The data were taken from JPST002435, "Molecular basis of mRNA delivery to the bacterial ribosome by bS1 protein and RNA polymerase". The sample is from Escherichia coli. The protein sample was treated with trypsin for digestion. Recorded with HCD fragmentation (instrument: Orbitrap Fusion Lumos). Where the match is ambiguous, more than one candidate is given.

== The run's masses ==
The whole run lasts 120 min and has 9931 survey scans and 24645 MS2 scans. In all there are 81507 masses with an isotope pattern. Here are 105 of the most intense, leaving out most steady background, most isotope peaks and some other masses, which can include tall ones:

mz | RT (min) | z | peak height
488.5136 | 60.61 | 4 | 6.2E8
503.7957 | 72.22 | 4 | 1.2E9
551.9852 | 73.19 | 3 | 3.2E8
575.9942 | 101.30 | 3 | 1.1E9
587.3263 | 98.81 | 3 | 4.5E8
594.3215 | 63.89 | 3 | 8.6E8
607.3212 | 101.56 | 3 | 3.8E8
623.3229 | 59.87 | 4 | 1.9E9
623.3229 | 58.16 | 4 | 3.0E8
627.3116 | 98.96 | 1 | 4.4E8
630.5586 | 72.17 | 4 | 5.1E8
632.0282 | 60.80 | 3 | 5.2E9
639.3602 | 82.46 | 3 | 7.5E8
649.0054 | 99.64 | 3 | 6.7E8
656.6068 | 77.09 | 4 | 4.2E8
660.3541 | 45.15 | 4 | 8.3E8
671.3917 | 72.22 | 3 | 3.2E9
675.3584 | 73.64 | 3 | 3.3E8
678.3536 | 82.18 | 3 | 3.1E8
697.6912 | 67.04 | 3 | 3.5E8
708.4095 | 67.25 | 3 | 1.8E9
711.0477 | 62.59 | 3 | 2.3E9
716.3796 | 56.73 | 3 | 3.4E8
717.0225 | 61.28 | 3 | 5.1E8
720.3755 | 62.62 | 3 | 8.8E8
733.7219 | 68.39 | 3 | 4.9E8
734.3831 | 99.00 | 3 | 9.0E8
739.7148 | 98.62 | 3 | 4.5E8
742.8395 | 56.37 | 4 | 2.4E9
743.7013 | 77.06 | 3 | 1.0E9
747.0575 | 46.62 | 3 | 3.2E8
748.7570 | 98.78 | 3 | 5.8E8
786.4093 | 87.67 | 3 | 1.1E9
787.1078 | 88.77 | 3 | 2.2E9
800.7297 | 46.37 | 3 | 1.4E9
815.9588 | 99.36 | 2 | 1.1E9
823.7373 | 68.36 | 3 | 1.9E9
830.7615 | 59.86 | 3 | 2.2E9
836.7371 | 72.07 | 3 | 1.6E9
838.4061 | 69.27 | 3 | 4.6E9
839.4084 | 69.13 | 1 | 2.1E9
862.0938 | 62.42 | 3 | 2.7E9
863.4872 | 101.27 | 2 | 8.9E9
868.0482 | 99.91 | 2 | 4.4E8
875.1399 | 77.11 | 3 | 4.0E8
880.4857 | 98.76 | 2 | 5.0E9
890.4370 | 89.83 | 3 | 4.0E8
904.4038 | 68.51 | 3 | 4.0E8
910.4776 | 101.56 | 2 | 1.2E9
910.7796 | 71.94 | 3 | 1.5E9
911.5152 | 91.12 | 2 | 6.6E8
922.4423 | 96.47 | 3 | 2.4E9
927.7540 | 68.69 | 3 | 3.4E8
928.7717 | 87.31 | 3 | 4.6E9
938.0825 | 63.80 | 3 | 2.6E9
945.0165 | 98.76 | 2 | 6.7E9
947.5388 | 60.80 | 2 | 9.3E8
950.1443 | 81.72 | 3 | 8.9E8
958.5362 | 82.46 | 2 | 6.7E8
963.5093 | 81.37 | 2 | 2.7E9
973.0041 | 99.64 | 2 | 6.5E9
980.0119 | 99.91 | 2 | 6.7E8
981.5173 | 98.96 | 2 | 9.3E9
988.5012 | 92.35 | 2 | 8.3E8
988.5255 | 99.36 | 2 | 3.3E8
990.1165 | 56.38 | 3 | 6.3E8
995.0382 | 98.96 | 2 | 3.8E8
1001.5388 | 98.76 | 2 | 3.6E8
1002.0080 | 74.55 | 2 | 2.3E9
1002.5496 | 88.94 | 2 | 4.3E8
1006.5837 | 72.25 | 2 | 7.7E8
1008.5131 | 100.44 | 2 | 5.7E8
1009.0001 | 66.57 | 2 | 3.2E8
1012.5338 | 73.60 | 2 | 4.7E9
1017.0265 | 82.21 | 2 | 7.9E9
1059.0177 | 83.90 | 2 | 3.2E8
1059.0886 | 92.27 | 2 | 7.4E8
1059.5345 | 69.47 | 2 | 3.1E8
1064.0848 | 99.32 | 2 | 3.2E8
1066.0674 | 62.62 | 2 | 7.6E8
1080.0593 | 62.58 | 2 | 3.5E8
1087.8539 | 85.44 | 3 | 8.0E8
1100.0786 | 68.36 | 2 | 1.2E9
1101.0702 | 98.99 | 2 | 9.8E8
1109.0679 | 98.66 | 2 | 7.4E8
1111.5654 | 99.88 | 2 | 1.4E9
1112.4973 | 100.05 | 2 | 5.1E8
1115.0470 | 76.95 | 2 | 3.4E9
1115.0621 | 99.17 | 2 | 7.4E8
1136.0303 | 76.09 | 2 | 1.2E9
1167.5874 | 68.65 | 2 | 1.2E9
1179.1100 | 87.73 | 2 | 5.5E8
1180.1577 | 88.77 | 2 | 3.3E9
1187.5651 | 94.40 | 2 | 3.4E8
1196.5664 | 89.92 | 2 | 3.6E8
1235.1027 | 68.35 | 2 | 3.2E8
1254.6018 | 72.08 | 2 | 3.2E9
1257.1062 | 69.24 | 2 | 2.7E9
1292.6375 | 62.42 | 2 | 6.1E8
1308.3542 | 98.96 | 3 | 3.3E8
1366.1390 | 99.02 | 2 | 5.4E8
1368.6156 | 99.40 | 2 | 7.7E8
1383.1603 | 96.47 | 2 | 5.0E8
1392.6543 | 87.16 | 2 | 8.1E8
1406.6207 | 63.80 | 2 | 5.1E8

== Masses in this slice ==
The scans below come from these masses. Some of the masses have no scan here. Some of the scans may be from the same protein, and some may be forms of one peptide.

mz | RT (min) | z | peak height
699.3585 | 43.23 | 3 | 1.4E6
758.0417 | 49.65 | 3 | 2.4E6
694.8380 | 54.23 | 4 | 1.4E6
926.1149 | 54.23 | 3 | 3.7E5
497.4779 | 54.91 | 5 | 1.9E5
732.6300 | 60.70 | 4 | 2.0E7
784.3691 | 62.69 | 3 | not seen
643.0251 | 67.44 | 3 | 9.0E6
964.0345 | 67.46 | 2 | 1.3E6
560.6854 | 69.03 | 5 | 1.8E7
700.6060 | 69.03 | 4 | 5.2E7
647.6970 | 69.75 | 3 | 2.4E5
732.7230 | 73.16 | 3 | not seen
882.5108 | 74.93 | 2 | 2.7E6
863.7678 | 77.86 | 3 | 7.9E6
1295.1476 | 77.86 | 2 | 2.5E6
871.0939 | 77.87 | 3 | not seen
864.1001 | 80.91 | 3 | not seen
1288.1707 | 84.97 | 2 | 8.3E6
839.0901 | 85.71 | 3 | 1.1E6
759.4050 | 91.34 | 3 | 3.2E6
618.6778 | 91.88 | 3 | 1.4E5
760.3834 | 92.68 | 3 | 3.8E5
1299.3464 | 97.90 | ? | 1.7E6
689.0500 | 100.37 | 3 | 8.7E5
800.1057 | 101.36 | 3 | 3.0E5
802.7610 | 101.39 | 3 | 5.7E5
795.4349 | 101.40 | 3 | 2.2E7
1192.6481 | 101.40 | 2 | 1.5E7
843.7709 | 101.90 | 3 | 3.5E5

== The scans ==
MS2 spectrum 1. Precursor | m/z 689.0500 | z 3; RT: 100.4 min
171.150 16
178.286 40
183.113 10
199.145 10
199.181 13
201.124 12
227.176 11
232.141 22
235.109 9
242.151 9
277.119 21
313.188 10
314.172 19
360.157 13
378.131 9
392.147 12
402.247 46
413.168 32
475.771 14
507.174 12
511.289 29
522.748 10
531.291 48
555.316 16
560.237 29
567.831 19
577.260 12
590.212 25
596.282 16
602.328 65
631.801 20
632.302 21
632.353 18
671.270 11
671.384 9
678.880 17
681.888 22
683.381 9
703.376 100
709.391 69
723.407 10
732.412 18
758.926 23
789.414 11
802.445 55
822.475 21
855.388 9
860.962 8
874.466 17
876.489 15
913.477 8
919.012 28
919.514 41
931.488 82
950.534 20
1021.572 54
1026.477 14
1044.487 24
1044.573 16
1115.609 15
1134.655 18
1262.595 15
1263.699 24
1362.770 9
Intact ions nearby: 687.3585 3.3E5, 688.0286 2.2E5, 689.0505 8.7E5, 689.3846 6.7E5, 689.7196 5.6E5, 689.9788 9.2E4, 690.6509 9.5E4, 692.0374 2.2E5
Call: VVDPQGIIQAIEVTAEGIGR 0.99
Annotation:
mz,ion
703.376,y7
931.488,y9
709.391,b7
602.328,y6
802.445,y8
1021.572,b10
531.291,y5
402.247,y4
1263.699,b12
232.141,y2
822.475,b8
950.534,b9
314.172,b3
1134.655,b11
678.880,y13 2+
171.150,a2
1044.573,y10
876.489,y17 2+
1115.609,y11
199.181,internal II-CO
201.124,internal VT
227.176,internal II
183.113,internal VT-H2O
199.145,b2
313.188,internal IQA
683.381,precursor-NH3 3+
1362.770,b13
242.151,internal IQ
913.477,y9-H2O

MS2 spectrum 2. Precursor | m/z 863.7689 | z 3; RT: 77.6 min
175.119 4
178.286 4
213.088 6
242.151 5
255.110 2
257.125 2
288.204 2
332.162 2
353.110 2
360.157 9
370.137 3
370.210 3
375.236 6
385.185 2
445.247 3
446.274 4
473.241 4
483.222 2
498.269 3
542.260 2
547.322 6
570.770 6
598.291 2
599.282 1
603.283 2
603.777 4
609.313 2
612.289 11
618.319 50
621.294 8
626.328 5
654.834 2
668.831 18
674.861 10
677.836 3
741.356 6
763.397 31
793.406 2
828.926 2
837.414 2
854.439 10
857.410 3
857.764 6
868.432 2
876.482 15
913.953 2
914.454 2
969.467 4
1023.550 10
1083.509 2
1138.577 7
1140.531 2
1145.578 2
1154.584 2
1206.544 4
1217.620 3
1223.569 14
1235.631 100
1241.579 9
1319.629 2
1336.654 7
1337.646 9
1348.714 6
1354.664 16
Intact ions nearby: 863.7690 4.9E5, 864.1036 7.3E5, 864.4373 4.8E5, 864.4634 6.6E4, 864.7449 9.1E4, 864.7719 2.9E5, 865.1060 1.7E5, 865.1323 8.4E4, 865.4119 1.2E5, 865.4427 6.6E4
Call: IQQQQDIDNGTLPDFISETASIR 0.99
Annotation:
mz,ion
1235.631,y11
618.319,y11 2+
763.397,y7
1354.664,b12
876.482,y8
1223.569,b11-H2O
854.439,b7
674.861,y12 2+
1023.550,y9
360.157,internal PDF
1241.579,b11
1337.646,b12-NH3
1336.654,b12-H2O
1138.577,y10
375.236,y3
741.356,b6
857.764,precursor-H2O 3+
547.322,y5
1348.714,y12
213.088,internal PD
242.151,b2
626.328,b5
969.467,b8
473.241,internal LPDF
446.274,y4
175.119,y1
370.210,b3
498.269,b4
1217.620,y11-H2O
868.432,y16 2+
1140.531,b10
1083.509,b9
837.414,b7-NH3
257.125,internal QQ
609.313,y11-H2O 2+
288.204,y2
385.185,internal QQQ

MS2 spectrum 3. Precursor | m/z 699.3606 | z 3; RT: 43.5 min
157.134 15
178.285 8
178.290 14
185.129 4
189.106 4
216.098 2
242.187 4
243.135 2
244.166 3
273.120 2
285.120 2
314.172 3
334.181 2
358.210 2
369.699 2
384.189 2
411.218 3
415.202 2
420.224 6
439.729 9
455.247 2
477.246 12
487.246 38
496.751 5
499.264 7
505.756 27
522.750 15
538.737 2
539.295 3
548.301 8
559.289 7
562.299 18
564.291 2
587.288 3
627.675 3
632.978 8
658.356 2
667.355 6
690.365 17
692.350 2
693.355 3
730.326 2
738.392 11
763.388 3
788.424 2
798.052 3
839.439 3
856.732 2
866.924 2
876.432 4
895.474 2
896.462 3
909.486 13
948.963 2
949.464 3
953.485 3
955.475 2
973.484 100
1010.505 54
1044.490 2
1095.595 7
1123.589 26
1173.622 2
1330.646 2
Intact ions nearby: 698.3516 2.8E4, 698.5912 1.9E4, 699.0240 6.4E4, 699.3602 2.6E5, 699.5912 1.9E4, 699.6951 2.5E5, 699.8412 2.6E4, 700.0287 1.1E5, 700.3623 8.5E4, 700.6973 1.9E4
Call: RAEAAPAATGGGIPGM[+15.9949]LPW[+31.9898]PK 0.85
Annotation:
mz,ion
973.484,y8
1010.505,b12
487.246,y8 2+
505.756,b12 2+
1123.589,b13
562.299,b13 2+
909.486,y8-CH4SO
477.246,b11 2+
738.392,b8
439.729,b10-H2O 2+
559.289,y4
499.264,b5
1095.595,a13
667.355,b7
420.224,b9 2+
496.751,b12-H2O 2+
876.432,y7
839.439,b9
411.218,b9-H2O 2+
244.166,y2
693.355,precursor-H2O 3+
896.462,b10
953.485,b11
369.699,b8 2+
216.098,internal TGG
415.202,internal IPGM[+15.9949]
334.181,b7 2+
273.120,internal TGGG
730.326,internal PGM[+15.9949]LPW[+31.9898]
455.247,y8-CH4SO 2+

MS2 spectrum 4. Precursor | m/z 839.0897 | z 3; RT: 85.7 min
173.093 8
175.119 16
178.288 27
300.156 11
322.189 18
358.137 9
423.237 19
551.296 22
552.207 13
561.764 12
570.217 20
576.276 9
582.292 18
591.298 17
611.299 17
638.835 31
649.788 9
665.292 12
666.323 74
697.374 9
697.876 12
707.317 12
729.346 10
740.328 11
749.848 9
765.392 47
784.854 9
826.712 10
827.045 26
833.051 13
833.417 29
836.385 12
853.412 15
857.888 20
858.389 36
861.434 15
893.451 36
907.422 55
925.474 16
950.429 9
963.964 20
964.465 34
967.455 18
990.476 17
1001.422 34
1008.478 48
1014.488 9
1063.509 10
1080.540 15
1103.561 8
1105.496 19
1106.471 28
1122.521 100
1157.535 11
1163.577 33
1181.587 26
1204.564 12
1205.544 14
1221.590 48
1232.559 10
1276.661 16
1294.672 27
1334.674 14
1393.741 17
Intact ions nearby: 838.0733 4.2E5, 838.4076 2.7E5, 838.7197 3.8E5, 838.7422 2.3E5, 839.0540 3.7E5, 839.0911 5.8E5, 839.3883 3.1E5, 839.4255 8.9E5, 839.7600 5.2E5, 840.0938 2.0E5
Call: IGEYYNLNLTIVNDQVDQTFR 0.99
Annotation:
mz,ion
1122.521,y9
666.323,y5
1008.478,y8
1221.590,y10
765.392,y6
893.451,y7
1163.577,b10-H2O
833.417,precursor-NH3 3+
1294.672,b11
1181.587,b10
551.296,y4
570.217,internal EYYN
423.237,y3
1105.496,y9-NH3
322.189,y2
967.455,b8
611.299,y10 2+
990.476,y8-H2O
1393.741,b12
175.119,y1
1276.661,b11-H2O
853.412,b7
1080.540,b9
1334.674,y11
561.764,y9 2+
1204.564,y10-NH3
836.385,b7-NH3
740.328,b6
300.156,b3
1063.509,b9-NH3
358.137,internal NDQ
950.429,b8-NH3

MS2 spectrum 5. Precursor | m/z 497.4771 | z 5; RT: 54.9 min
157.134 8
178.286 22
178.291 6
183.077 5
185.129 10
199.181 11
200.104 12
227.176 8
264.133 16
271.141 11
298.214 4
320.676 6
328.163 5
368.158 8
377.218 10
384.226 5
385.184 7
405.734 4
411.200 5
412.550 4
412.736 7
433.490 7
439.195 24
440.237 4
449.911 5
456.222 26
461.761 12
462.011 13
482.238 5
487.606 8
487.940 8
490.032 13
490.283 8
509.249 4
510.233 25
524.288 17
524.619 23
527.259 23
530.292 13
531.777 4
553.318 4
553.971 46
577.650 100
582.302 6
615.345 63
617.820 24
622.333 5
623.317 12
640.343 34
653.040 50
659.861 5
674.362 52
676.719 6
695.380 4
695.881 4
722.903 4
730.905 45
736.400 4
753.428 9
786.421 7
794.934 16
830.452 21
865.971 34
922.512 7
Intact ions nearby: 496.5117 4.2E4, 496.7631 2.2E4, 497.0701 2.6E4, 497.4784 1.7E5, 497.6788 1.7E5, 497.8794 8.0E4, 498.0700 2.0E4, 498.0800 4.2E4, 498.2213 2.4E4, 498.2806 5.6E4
Call: AGAANAALLAAQILATHDKELHQR 0.99
Annotation:
mz,ion
577.650,y15 3+
615.345,y16 3+
674.362,y11 2+
653.040,y17 3+
553.971,y14 3+
730.905,y12 2+
640.343,b8
865.971,y15 2+
456.222,b6
510.233,b7-NH3
617.820,y10 2+
439.195,b6-NH3
527.259,b7
830.452,y14 2+
794.934,y13 2+
530.292,y13 3+
623.317,b8-NH3
200.104,b3
271.141,b4
199.181,internal LL-CO
185.129,internal AL
753.428,b9
227.176,internal LL
487.940,y12 3+ isotope
487.606,y12 3+
157.134,internal AL-CO
368.158,b5-NH3
385.184,b5
922.512,y16 2+
786.421,y13-NH3 2+
582.302,y9 2+
676.719,y18 3+
384.226,internal LAAQ
449.911,y11 3+
328.163,internal AANA
482.238,internal THDK
622.333,b8-H2O
531.777,y8 2+
553.318,y4
440.237,y3
736.400,b9-NH3
298.214,internal ALL
405.734,y6 2+
509.249,b7-H2O

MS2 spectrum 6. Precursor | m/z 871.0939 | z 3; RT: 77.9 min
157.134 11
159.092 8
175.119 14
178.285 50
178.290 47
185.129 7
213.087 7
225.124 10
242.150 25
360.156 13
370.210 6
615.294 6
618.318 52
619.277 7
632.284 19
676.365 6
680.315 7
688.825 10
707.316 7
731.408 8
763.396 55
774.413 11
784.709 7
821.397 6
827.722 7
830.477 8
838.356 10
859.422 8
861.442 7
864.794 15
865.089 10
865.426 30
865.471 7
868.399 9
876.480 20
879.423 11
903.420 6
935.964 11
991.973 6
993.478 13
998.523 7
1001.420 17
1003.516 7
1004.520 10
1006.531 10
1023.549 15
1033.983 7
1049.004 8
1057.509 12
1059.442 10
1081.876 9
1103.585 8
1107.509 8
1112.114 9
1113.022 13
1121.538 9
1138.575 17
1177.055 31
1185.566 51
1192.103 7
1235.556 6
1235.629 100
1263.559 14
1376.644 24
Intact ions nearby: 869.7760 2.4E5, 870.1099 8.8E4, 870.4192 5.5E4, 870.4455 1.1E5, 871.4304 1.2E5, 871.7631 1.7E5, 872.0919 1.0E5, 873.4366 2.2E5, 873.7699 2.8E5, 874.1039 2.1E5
Compared with scan 2, the neutral mass is about 21.97 Da heavier. The peaks in common include scan 2's b3, y1, y7, y8, y9, y10, y11 and y11 2+. Shifted by that mass, divided by the ion's charge: scan 2's b11 to 1263.559, b12 to 1376.644, y16 2+ to 879.423.
Call: IQQQQDIDNGTLPDFISETASIR and a sodium ion in place of a proton (+21.982 Da), position not fixed by the fragments 0.90
Annotation:
mz,ion
1235.629,y11
763.396,y7
618.318,y11 2+
1185.566,y21 2+
1177.055,y21-NH3 2+
865.426,precursor-NH3 3+
242.150,b2
1376.644,b12
876.480,y8
1138.575,y10
1023.549,y9
1263.559,b11
175.119,y1
360.156,internal PDF
993.478,y18 2+
1113.022,y20-NH3 2+
1057.509,y19 2+
935.964,y17 2+
879.423,y16 2+
225.124,b2-NH3
1006.531,y9-NH3
865.089,precursor-H2O 3+
1121.538,y20 2+
213.087,internal PD
370.210,b3
676.365,y6

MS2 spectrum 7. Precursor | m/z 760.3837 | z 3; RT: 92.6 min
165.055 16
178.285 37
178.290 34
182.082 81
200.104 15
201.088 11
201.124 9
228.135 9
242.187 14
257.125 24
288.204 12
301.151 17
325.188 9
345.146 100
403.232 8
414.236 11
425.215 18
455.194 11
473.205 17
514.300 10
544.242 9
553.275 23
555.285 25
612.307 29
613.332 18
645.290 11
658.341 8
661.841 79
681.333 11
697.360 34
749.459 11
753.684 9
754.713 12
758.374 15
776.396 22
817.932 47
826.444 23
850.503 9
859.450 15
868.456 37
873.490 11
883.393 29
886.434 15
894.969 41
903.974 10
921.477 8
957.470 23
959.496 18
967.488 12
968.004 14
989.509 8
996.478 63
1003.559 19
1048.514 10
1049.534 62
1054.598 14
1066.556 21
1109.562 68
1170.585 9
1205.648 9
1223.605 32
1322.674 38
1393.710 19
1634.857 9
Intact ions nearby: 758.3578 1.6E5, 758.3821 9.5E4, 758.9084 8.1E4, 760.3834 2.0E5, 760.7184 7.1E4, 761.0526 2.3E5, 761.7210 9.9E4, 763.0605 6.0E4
Call: AGQPAQQSDLINVAQLTAQYY 0.99
Annotation:
mz,ion
345.146,y2
182.082,y1
1109.562,b11
996.478,b10
1322.674,b13
1223.605,b12
883.393,b9
257.125,b3
553.275,b6
957.470,y8
1393.710,b14
425.215,b5
473.205,y3
301.151,internal TAQ
886.434,y7
200.104,internal AQ
758.374,y6
754.713,precursor-NH3 3+
455.194,y3-H2O
414.236,internal AQLT
681.333,b7
645.290,y5
544.242,y4
1634.857,b16
1170.585,y10
228.135,internal IN

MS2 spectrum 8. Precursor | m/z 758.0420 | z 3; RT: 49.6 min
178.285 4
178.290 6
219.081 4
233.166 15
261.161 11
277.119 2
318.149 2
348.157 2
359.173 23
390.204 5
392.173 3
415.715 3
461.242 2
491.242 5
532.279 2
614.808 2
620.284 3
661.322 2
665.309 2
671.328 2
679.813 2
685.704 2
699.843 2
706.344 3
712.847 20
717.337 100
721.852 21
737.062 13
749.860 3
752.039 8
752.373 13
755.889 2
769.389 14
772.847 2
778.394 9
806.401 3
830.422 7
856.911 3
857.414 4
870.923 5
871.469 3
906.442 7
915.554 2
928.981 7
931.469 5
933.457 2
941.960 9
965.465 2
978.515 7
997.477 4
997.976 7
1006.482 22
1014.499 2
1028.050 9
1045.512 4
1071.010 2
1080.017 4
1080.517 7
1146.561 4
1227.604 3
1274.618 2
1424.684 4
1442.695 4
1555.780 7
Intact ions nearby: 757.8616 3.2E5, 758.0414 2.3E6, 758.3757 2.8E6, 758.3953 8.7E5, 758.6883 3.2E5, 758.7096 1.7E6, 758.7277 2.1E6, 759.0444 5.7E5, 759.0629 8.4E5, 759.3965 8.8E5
Call: IFEAAELSHQTNTLPEVC[+57.0215]GR 0.99
Annotation:
mz,ion
717.337,y6
359.173,y6 2+
1006.482,y18 2+
721.852,b13 2+
712.847,b13-H2O 2+
233.166,a2
769.389,b14-H2O 2+
752.373,precursor-NH3 3+
261.161,b2
778.394,b14 2+
941.960,y17 2+
752.039,precursor-H2O 3+
906.442,y16 2+
997.976,y18-NH3 2+
1555.780,b14
1080.517,y19 2+ isotope
830.422,y7
870.923,y15 2+
390.204,b3
491.242,y4
931.469,y8
1080.017,y19 2+
997.477,y18-H2O 2+
1424.684,b13-H2O
1045.512,y9
1146.561,y10
1442.695,b13
806.401,y14 2+
1227.604,b11
706.344,y12 2+
620.284,y5
749.860,y13 2+
392.173,y3
415.715,y7 2+
661.322,b6
1274.618,y11
461.242,b4
671.328,b12 2+
348.157,internal FEA
532.279,b5
277.119,internal FE
1071.010,y19-H2O 2+

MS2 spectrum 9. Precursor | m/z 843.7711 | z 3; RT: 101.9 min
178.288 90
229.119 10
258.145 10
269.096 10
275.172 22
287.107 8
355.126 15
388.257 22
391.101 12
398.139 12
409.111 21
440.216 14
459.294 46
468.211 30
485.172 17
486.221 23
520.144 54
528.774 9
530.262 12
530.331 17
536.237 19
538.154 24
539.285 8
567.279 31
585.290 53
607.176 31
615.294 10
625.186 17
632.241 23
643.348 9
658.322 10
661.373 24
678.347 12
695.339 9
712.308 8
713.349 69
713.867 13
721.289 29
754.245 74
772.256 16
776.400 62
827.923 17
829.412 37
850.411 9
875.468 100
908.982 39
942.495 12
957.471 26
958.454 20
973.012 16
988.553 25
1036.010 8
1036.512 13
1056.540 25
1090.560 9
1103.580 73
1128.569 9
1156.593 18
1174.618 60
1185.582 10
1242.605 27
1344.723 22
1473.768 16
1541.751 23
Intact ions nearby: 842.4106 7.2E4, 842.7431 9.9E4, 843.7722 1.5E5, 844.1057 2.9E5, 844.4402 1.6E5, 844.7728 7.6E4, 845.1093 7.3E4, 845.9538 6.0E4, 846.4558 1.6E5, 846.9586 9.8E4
Call: EQDLVQPFVEGLADIVDMAAIQK 0.99
Annotation:
mz,ion
875.468,y8
1103.580,y10
713.349,b6
776.400,y7
1174.618,y11
585.290,b5
459.294,y4
908.982,y17 2+
567.279,b5-H2O
468.211,b4-H2O
1242.605,b11
957.471,b8
1056.540,b9
988.553,y9
661.373,y6
1541.751,b14
486.221,b4
388.257,y3
1344.723,y13
275.172,y2
530.331,y5
973.012,y18 2+
1473.768,y14
355.126,b3-H2O
530.262,internal PFVEG
258.145,y2-NH3
229.119,internal DL
1185.582,b10
695.339,b6-H2O
643.348,internal PFVEGL

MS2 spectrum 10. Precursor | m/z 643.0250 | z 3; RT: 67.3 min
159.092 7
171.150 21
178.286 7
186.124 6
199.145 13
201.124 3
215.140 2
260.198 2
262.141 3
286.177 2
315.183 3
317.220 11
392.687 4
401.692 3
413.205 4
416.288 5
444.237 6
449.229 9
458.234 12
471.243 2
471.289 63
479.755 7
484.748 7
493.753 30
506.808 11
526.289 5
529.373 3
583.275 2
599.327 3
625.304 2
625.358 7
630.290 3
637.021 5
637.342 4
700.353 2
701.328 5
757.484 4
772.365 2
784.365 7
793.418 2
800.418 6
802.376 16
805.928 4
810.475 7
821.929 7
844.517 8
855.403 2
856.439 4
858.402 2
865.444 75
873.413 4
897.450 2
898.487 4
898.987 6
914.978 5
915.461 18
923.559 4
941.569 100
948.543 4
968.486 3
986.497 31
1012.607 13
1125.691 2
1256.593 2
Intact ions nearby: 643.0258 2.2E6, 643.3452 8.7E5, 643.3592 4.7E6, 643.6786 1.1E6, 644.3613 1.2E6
Call: WKEGEATLAPSLDLVGKI 0.99
Annotation:
mz,ion
941.569,y9
471.289,y9 2+
986.497,b9
493.753,b9 2+
915.461,b8
802.376,b7
1012.607,y10
458.234,b8 2+
317.220,y3
506.808,y10 2+
449.229,b8-H2O 2+
844.517,y8
784.365,b7-H2O
625.358,internal PSLDLV
484.748,b9-H2O 2+
159.092,W immonium
186.124,internal GK
898.987,b17 2+ isotope
701.328,b6
637.021,precursor-H2O 3+
416.288,y4
526.289,internal PSLDL
413.205,internal PSLD
757.484,y7
923.559,y9-H2O
392.687,b7-H2O 2+
805.928,b15 2+
898.487,b17 2+
201.124,internal SL
529.373,y5
401.692,b7 2+
630.290,b5
968.486,b9-H2O
315.183,b2
260.198,y2
1125.691,y11
897.450,b8-H2O
286.177,internal ATL
215.140,internal TL

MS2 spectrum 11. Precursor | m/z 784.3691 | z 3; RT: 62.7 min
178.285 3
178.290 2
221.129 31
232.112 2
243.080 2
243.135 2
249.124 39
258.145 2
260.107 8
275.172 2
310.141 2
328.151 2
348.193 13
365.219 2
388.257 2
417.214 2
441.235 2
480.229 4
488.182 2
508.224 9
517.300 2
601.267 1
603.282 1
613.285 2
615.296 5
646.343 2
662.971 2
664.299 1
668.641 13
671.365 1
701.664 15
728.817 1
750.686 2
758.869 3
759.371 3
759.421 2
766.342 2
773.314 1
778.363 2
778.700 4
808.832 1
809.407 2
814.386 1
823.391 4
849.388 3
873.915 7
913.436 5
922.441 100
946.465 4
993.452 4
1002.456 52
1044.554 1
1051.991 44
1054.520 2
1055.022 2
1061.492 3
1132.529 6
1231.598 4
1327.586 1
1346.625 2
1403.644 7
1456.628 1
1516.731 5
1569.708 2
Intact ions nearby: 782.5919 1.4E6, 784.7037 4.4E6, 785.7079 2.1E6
Call: TFVC[+57.0215]PTELGDVADHYEELQK 0.99
Annotation:
mz,ion
922.441,y16 2+
1002.456,y17 2+
1051.991,y18 2+
249.124,b2
221.129,a2
701.664,y18 3+
348.193,b3
668.641,y17 3+
508.224,b4
260.107,internal VC[+57.0215]
1403.644,y12
873.915,y15 2+
1132.529,y9
913.436,y16-H2O 2+
1516.731,y13
946.465,y7
1231.598,y10
823.391,y14 2+
993.452,y17-H2O 2+
480.229,a4
778.700,precursor-NH3 3+
759.371,y13 2+ isotope
758.869,y13 2+
1061.492,y8
328.151,internal PTE
232.112,internal VC[+57.0215]-CO
809.407,y6
750.686,y19 3+
517.300,y4
388.257,y3
646.343,y5
778.363,precursor-H2O 3+
310.141,internal PTE-H2O
1346.625,y11
488.182,internal C[+57.0215]PTE
243.135,internal EL
275.172,y2
613.285,internal PTELGD
258.145,y2-NH3
441.235,internal PTEL
814.386,y14-H2O 2+

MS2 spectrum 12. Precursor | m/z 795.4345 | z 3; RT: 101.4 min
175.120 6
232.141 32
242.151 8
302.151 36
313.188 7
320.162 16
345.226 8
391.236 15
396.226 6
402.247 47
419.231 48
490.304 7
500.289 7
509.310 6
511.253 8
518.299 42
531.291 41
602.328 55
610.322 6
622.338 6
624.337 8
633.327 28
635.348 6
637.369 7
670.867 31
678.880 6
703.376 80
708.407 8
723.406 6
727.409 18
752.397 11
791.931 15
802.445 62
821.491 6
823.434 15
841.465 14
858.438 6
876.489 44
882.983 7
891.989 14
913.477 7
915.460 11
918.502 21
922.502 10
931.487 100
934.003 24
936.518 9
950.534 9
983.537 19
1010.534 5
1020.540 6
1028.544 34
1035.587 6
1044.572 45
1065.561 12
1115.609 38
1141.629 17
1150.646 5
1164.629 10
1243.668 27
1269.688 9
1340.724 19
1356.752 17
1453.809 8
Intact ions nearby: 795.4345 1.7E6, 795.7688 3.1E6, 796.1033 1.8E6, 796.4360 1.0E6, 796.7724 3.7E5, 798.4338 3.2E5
Relative to scan 1, the neutral mass is about 319.15 Da heavier. The peaks in common include scan 1's y6, y7, y8, y9, y10, y11, y13 2+ and y17 2+. Shifted by that mass: scan 1's b2 to 518.299 (b5 here), b3 to 633.327 (b6 here), b7 to 1028.544 (b10 here), b8 to 1141.629 (b11 here), b9 to 1269.688 (b12 here).
Call: ATFVVDPQGIIQAIEVTAEGIGR 0.99
Annotation:
mz,ion
931.487,y9
703.376,y7
802.445,y8
602.328,y6
419.231,b4
402.247,y4
1044.572,y10
876.489,y17 2+
518.299,b5
531.291,y5
1115.609,y11
302.151,b3-H2O
1028.544,b10
232.141,y2
633.327,b6
1243.668,y12
934.003,y18 2+
1340.724,b13
983.537,y19 2+
1141.629,b11
1356.752,y13
320.162,b3
391.236,a4
915.460,b9
1269.688,b12
1453.809,b14
345.226,y3
242.151,internal IQ
500.289,b5-H2O
313.188,internal IQA
637.369,internal PQGIIQ
490.304,a5
913.477,y9-H2O
622.338,y12 2+
175.120,y1
858.438,b8
396.226,internal PQGI
678.880,y13 2+
509.310,internal PQGII
1010.534,b10-H2O

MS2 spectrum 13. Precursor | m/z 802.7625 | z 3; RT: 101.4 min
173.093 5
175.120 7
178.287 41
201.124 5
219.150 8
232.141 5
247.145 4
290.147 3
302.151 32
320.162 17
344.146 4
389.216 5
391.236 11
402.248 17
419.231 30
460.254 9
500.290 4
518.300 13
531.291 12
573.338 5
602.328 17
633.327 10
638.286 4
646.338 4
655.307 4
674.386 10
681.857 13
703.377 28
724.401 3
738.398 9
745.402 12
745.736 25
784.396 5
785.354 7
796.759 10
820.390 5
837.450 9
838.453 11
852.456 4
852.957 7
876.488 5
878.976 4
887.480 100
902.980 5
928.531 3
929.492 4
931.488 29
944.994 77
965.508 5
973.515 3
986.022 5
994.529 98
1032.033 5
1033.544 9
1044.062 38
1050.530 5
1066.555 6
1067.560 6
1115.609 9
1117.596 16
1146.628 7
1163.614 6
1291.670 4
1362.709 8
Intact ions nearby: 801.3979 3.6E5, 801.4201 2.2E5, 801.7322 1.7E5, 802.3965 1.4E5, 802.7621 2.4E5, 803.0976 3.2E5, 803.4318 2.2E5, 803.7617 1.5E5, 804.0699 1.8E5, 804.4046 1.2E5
Relative to scan 12, this peptide measures about 21.98 Da heavier. The peaks in common include that scan's y2, y4, y5, y6, y7, y9, y11 and y17 2+. Shifted by that mass: that scan's b6 to 655.307, b10 to 1050.530, b11 to 1163.614, b12 to 1291.670, b13 to 1362.709.
Call: ATFVVDPQGIIQAIEVTAEGIGR plus a sodium ion in place of a proton (+21.982 Da), site not determined 0.90
Annotation:
mz,ion
994.529,y19 2+
944.994,y18 2+
1044.062,y20 2+
302.151,b3-H2O
419.231,b4
931.488,y9
703.377,y7
745.736,y21 3+ isotope
602.328,y6
402.248,y4
320.162,b3
1117.596,y21 2+
518.300,b5
745.402,y21 3+
531.291,y5
391.236,a4
796.759,precursor-H2O 3+
1115.609,y11
219.150,internal FV-CO
1362.709,b13
175.120,y1
1163.614,b11
232.141,y2
1050.530,b10
173.093,b2
876.488,y17 2+
201.124,internal VT
986.022,y19-NH3 2+
500.290,b5-H2O
247.145,internal FV
1291.670,b12
655.307,b6

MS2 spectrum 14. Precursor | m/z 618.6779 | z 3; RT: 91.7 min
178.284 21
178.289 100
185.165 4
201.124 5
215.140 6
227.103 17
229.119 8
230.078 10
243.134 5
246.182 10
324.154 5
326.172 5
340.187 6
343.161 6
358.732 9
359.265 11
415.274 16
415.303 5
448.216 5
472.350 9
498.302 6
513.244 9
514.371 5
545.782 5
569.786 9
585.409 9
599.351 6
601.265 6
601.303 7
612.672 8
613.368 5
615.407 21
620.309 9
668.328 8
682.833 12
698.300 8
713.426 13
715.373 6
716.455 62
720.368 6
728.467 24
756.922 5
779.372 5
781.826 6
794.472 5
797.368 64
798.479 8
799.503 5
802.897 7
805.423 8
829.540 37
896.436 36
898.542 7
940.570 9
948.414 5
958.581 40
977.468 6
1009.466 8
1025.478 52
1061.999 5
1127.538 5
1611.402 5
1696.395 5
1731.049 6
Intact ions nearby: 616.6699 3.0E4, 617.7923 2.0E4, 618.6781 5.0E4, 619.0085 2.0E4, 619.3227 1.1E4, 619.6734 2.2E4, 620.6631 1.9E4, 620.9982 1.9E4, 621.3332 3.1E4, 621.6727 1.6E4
Call: VPDIGADEVEITE[+14.0157]ILVK 0.90
Annotation:
mz,ion
797.368,b8
716.455,y6
1025.478,b10
958.581,y8
829.540,y7
896.436,b9
615.407,y5
415.274,y7 2+
359.265,y3
246.182,y2
358.732,y6 2+
940.570,y8-H2O
472.350,y4
229.119,internal DI
612.672,precursor-H2O 3+
668.328,b7
215.140,internal IT
201.124,internal DI-CO
243.134,internal EI
326.172,internal PDI

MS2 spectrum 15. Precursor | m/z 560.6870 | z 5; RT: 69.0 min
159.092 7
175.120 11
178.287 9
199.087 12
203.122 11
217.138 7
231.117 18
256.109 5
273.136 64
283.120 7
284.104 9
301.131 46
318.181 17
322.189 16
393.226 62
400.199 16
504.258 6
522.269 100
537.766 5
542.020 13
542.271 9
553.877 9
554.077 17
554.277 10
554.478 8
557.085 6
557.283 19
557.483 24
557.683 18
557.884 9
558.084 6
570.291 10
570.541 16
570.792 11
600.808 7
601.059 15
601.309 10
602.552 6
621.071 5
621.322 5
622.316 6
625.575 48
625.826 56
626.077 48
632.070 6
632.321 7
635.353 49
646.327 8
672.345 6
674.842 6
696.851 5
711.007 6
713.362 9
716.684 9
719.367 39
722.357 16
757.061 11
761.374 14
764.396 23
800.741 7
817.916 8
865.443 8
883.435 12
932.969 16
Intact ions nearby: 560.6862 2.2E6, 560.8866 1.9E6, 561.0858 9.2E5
Call: NWVMIPHVTHFDKTDITELEAFR 0.99
Annotation:
mz,ion
522.269,y4
273.136,a2
393.226,y3
635.353,y5
301.131,b2
719.367,y12 2+
557.483,precursor-NH3 5+ isotope
764.396,y6
557.283,precursor-NH3 5+
231.117,internal VM
557.683,precursor-NH3 5+ 2nd isotope
318.181,y5 2+
400.199,b3
322.189,y2
722.357,b18 3+
203.122,internal VM-CO
757.061,y19 3+
175.120,y1
284.104,b2-NH3
557.884,precursor-NH3 5+ 3rd isotope
865.443,y7
159.092,W immonium
283.120,b2-H2O
800.741,y20 3+
504.258,y4-H2O
557.085,precursor-H2O 5+

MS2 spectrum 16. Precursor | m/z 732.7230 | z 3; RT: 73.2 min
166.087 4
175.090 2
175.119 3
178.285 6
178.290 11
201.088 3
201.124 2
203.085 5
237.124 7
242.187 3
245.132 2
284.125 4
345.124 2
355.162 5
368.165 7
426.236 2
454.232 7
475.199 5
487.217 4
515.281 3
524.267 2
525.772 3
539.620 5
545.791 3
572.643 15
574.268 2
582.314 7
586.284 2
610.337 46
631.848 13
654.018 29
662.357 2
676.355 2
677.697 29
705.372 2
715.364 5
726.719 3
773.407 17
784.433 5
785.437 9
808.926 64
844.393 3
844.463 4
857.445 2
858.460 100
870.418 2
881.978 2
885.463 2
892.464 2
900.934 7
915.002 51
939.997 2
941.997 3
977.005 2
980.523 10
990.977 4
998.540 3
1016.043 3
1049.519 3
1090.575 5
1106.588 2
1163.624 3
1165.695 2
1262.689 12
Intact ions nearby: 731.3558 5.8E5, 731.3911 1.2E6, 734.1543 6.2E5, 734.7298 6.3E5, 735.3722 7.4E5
Call: RAEIVAGSEHIVPADAVIMAF 0.99
Annotation:
mz,ion
858.460,b17 2+
808.926,b16 2+
915.002,b18 2+
773.407,b15 2+
631.848,b12 2+
1262.689,b12
980.523,b19 2+
368.165,y3
454.232,internal PADAV
237.124,y2
582.314,b11 2+
203.085,internal MA
784.433,b8
355.162,internal PADA
284.125,internal PAD
166.087,y1
726.719,precursor-H2O 3+
525.772,b10 2+
201.088,internal AE
1016.043,b20 2+
1163.624,b11
245.132,internal IM
175.090,internal MA-CO

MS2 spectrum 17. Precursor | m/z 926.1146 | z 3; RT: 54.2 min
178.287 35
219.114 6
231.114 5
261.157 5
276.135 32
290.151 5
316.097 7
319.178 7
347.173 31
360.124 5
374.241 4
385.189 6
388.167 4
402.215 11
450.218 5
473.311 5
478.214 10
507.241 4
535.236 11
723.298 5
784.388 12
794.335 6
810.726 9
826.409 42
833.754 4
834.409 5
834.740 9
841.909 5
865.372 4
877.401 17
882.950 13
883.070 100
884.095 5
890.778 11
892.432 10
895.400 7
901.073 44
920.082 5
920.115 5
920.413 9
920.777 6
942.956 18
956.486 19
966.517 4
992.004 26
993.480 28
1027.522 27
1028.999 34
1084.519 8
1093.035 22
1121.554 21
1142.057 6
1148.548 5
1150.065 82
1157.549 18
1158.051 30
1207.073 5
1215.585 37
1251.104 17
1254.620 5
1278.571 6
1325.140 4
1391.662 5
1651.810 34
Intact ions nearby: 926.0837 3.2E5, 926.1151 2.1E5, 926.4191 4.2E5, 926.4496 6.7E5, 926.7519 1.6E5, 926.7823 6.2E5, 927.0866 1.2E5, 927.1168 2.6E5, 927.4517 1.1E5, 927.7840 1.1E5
Call: GAFAMGGMAAFIPSKDEEHNNQVLNK 0.99
Annotation:
mz,ion
1150.065,y21 2+
826.409,y14 2+
1215.585,y22 2+
1651.810,y14
276.135,b3
347.173,b4
1027.522,y18 2+
992.004,y17 2+
1093.035,y19 2+
1121.554,y20 2+
956.486,y16 2+
1251.104,y23 2+
882.950,y15 2+
535.236,b6
478.214,b5
834.740,y23 3+ isotope
319.178,a4
219.114,internal AF
794.335,b9
261.157,y2
723.298,b8
450.218,a5
920.115,precursor-H2O 3+
473.311,y4
834.409,y23 3+
1207.073,y22-NH3 2+
290.151,internal AFA
966.517,y8
865.372,b10
374.241,y3
507.241,a6

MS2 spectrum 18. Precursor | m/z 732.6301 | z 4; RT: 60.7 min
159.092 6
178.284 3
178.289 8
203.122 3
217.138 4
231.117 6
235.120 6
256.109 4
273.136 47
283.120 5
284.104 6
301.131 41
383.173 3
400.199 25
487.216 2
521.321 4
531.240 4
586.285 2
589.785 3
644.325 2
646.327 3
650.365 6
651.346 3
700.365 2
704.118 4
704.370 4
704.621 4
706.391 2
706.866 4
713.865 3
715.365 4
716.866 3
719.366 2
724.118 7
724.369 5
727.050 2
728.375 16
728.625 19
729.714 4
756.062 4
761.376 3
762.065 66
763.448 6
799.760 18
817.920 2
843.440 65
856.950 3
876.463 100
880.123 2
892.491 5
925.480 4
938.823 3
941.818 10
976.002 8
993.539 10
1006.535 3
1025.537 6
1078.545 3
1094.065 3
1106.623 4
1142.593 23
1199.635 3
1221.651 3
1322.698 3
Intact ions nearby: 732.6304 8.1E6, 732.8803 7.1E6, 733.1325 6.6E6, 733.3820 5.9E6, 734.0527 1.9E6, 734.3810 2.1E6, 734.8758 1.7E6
Relative to scan 15, the neutral mass is about 128.09 Da heavier. Recurring here: that scan's b2 and b3. Moved by the same mass: that scan's y3 to 521.321 (y4 here), y4 to 650.365 (y5 here), y5 to 763.448 (y6 here), y6 to 892.491 (y7 here), y7 to 993.539 (y8 here).
Call: NWVMIPHVTHFDKTDITELEAFRK 0.99
Annotation:
mz,ion
876.463,y22 3+
762.065,y19 3+
843.440,y21 3+
273.136,a2
301.131,b2
400.199,b3
1142.593,y19 2+
728.625,precursor-NH3 4+ isotope
799.760,y20 3+
728.375,precursor-NH3 4+
993.539,y8
976.002,y16 2+
650.365,y5
235.120,internal PH
284.104,b2-NH3
763.448,y6
231.117,internal VM
159.092,W immonium
1025.537,y17 2+
892.491,y7
283.120,b2-H2O
704.370,y23 4+ isotope
704.621,y23 4+ 2nd isotope
704.118,y23 4+
521.321,y4
925.480,y15 2+
729.714,y18 3+
531.240,b4
1106.623,y9
1078.545,b9
1322.698,y11
856.950,y14 2+
1221.651,y10
383.173,b3-NH3
203.122,internal VM-CO
1094.065,y18 2+
644.325,b5
719.366,internal PHVTHF

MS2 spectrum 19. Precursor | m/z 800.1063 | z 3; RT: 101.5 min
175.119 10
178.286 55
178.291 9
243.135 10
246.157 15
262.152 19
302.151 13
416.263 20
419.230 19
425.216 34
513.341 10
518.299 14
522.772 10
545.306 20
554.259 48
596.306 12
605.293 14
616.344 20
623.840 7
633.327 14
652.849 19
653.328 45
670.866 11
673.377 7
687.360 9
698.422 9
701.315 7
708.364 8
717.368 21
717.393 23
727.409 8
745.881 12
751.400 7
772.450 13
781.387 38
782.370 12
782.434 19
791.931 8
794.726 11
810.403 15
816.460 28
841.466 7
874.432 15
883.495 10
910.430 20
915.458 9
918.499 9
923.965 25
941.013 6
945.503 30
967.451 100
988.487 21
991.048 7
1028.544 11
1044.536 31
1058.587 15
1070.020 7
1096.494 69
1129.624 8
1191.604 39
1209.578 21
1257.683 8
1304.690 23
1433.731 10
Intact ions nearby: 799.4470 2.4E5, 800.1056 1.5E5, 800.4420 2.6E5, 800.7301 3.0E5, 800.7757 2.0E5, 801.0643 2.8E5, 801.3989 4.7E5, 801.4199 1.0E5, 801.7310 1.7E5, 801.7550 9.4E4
Compared with scan 12, this peptide measures about 14.02 Da heavier. Shared peaks include scan 12's b4, b5, b6, b9 and b10. Shifted by that mass: that scan's y2 to 246.157, y4 to 416.263, y5 to 545.306, y6 to 616.344, y7 to 717.393.
Call: ATFVVDPQGIIQAIEVTAEGIGR[+14.0157] 0.60; else ATFVVDPQGIIQAIEVTAE[+14.0157]GIGR 0.10
The site of the modification is ambiguous.
Annotation for the leading candidate:
mz,ion
945.503,y9
816.460,y8
717.393,y7
416.263,y4
616.344,y6
545.306,y5
419.230,b4
246.157,y2
1058.587,y10
518.299,b5
633.327,b6
302.151,b3-H2O
1028.544,b10
883.495,y17 2+
915.458,b9
1257.683,y12
1129.624,y11
941.013,y18 2+

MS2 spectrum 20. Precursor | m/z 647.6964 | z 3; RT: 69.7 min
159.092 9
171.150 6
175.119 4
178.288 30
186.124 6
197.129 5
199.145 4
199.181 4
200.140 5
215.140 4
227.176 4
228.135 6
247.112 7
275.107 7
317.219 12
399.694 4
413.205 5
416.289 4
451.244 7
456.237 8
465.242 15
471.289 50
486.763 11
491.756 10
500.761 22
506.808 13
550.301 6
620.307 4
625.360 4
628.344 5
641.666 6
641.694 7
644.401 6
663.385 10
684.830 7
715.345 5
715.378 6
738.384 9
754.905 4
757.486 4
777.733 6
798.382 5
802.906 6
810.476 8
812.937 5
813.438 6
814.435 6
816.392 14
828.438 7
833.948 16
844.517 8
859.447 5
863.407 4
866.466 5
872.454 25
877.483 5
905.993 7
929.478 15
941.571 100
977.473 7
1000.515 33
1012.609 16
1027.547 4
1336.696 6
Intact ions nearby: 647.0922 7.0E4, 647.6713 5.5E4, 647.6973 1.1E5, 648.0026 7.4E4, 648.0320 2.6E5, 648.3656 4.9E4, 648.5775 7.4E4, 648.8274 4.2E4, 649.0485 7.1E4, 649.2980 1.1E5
Call: WKE[+14.0157]GEATLAPSLDLVGKI 0.40; else WKEGE[+14.0157]ATLAPSLDLVGKI 0.40; else WK[+14.0157]EGEATLAPSLDLVGKI 0.05
The site of the modification is ambiguous.
Annotation for the leading candidate:
mz,ion
941.571,y9
471.289,y9 2+
1000.515,b9
500.761,b9 2+
1012.609,y10
465.242,b8 2+
929.478,b8
816.392,b7
506.808,y10 2+
317.219,y3
491.756,b9-H2O 2+
159.092,W immonium
456.237,b8-H2O 2+
844.517,y8
641.694,precursor-H2O 3+
186.124,internal GK
644.401,y6
813.438,b15 2+ isotope
715.345,b6
197.129,internal TL-H2O
812.937,b15 2+
798.382,b7-H2O
413.205,internal PSLD
757.486,y7
399.694,b7-H2O 2+
215.140,internal TL
625.360,internal PSLDLV
416.289,y4

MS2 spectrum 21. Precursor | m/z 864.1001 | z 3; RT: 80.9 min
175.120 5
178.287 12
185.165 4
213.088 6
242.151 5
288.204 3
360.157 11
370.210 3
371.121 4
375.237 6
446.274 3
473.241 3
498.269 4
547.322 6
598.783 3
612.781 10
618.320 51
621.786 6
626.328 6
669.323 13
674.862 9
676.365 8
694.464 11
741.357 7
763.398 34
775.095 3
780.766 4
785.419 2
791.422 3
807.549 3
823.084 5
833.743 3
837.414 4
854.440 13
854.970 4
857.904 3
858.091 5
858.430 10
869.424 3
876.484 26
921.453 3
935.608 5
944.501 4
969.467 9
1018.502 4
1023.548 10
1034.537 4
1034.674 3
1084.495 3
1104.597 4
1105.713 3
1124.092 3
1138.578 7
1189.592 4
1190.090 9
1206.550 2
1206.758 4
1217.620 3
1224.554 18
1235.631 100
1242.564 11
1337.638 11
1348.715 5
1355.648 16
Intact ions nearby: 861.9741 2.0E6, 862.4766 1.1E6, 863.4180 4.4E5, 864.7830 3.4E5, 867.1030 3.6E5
Relative to scan 2, the neutral mass is about 0.99 Da heavier. The peaks in common include that scan's y7, y8, y9, y10, y11, y11 2+, y12 and y12 2+. Shifted by that mass: scan 2's b9 to 1084.495, b11 to 1242.564, b12 to 1355.648.
Call: IQQQQDIDN[+0.9840]GTLPDFISETASIR 0.98
Annotation:
mz,ion
1235.631,y11
618.320,y11 2+
763.398,y7
876.484,y8
1224.554,b11-H2O
1355.648,b12
854.440,b7
1337.638,b12-H2O
1242.564,b11
360.157,internal PDF
1023.548,y9
858.430,precursor-H2O 3+ isotope
674.862,y12 2+
969.467,b8
676.365,y6
1138.578,y10
741.357,b6
375.237,y3
626.328,b5
547.322,y5
213.088,internal PD
1348.715,y12
858.091,precursor-H2O 3+
175.120,y1
242.151,b2
837.414,b7-NH3
498.269,b4
1217.620,y11-H2O
473.241,internal LPDF
370.210,b3
288.204,y2
446.274,y4
1084.495,b9

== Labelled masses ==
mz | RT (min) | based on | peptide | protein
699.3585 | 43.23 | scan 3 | RAEAAPAATGGGIPGM[+15.9949]LPW[+31.9898]PK | aceF
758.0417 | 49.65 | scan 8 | IFEAAELSHQTNTLPEVC[+57.0215]GR | gltD
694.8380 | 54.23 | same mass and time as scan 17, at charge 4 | GAFAMGGMAAFIPSKDEEHNNQVLNK | aceB
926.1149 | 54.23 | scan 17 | GAFAMGGMAAFIPSKDEEHNNQVLNK | aceB
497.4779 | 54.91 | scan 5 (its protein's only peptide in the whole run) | AGAANAALLAAQILATHDKELHQR | purE (rests on one peptide)
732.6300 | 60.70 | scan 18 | NWVMIPHVTHFDKTDITELEAFRK | aceF
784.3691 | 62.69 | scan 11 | TFVC[+57.0215]PTELGDVADHYEELQK | ahpC
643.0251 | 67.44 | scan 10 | WKEGEATLAPSLDLVGKI | ahpC
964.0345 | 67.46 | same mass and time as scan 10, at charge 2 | WKEGEATLAPSLDLVGKI | ahpC
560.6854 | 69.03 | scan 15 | NWVMIPHVTHFDKTDITELEAFR | aceF
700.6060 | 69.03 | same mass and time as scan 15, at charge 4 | NWVMIPHVTHFDKTDITELEAFR | aceF
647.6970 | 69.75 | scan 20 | WKE[+14.0157]GEATLAPSLDLVGKI (site uncertain) | ahpC
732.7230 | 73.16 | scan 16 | RAEIVAGSEHIVPADAVIMAF | gltD
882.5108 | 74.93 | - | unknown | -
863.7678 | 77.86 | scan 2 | IQQQQDIDNGTLPDFISETASIR | aceB
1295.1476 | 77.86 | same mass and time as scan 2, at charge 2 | IQQQQDIDNGTLPDFISETASIR | aceB
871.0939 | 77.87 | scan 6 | IQQQQDIDNGTLPDFISETASIR + a sodium ion in place of a proton (+21.982 Da) (site open) | aceB
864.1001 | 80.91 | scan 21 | IQQQQDIDN[+0.9840]GTLPDFISETASIR | aceB
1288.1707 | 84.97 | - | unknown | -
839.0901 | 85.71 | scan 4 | IGEYYNLNLTIVNDQVDQTFR | pgm
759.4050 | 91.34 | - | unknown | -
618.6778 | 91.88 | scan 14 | VPDIGADEVEITE[+14.0157]ILVK | aceF
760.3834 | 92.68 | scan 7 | AGQPAQQSDLINVAQLTAQYY | pgm
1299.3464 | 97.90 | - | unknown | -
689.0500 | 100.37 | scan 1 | VVDPQGIIQAIEVTAEGIGR | ahpC
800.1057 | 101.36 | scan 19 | ATFVVDPQGIIQAIEVTAEGIGR[+14.0157] (uncertain) | ahpC, if the peptide is right
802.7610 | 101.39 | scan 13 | ATFVVDPQGIIQAIEVTAEGIGR plus a sodium ion in place of a proton (+21.982 Da), site not determined | ahpC
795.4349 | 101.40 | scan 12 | ATFVVDPQGIIQAIEVTAEGIGR | ahpC
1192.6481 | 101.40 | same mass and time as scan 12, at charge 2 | ATFVVDPQGIIQAIEVTAEGIGR | ahpC
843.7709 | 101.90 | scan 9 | EQDLVQPFVEGLADIVDMAAIQK | pgm

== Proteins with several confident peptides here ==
- Scans 1, 10, 11, 12, 13 and 20: 4 peptides of Alkyl hydroperoxide reductase C (ahpC, P0AE10). These scans cover residues 44-63, 121-143 and 170-187 of its 187 residues. Scan 19 may belong here too.
- Scans 2, 6, 17 and 21: 2 peptides of Malate synthase A (aceB, P08997). These scans cover residues 52-74 and 323-348 of its 533 residues.
- Scans 3, 14, 15 and 18: 4 peptides of Dihydrolipoyllysine-residue acetyltransferase component of pyruvate dehydrogenase complex (aceF, P06959). These scans cover residues 7-23, 371-391 and 419-442 of its 630 residues.
- Scans 4, 7 and 9: 3 peptides of Phosphoglucomutase (pgm, P36938). These scans cover residues 7-27, 204-226 and 247-267 of its 546 residues.
- Scans 8 and 16: 2 peptides of Glutamate synthase [NADPH] small chain (gltD, P09832). These scans cover residues 77-96 and 379-399 of its 472 residues.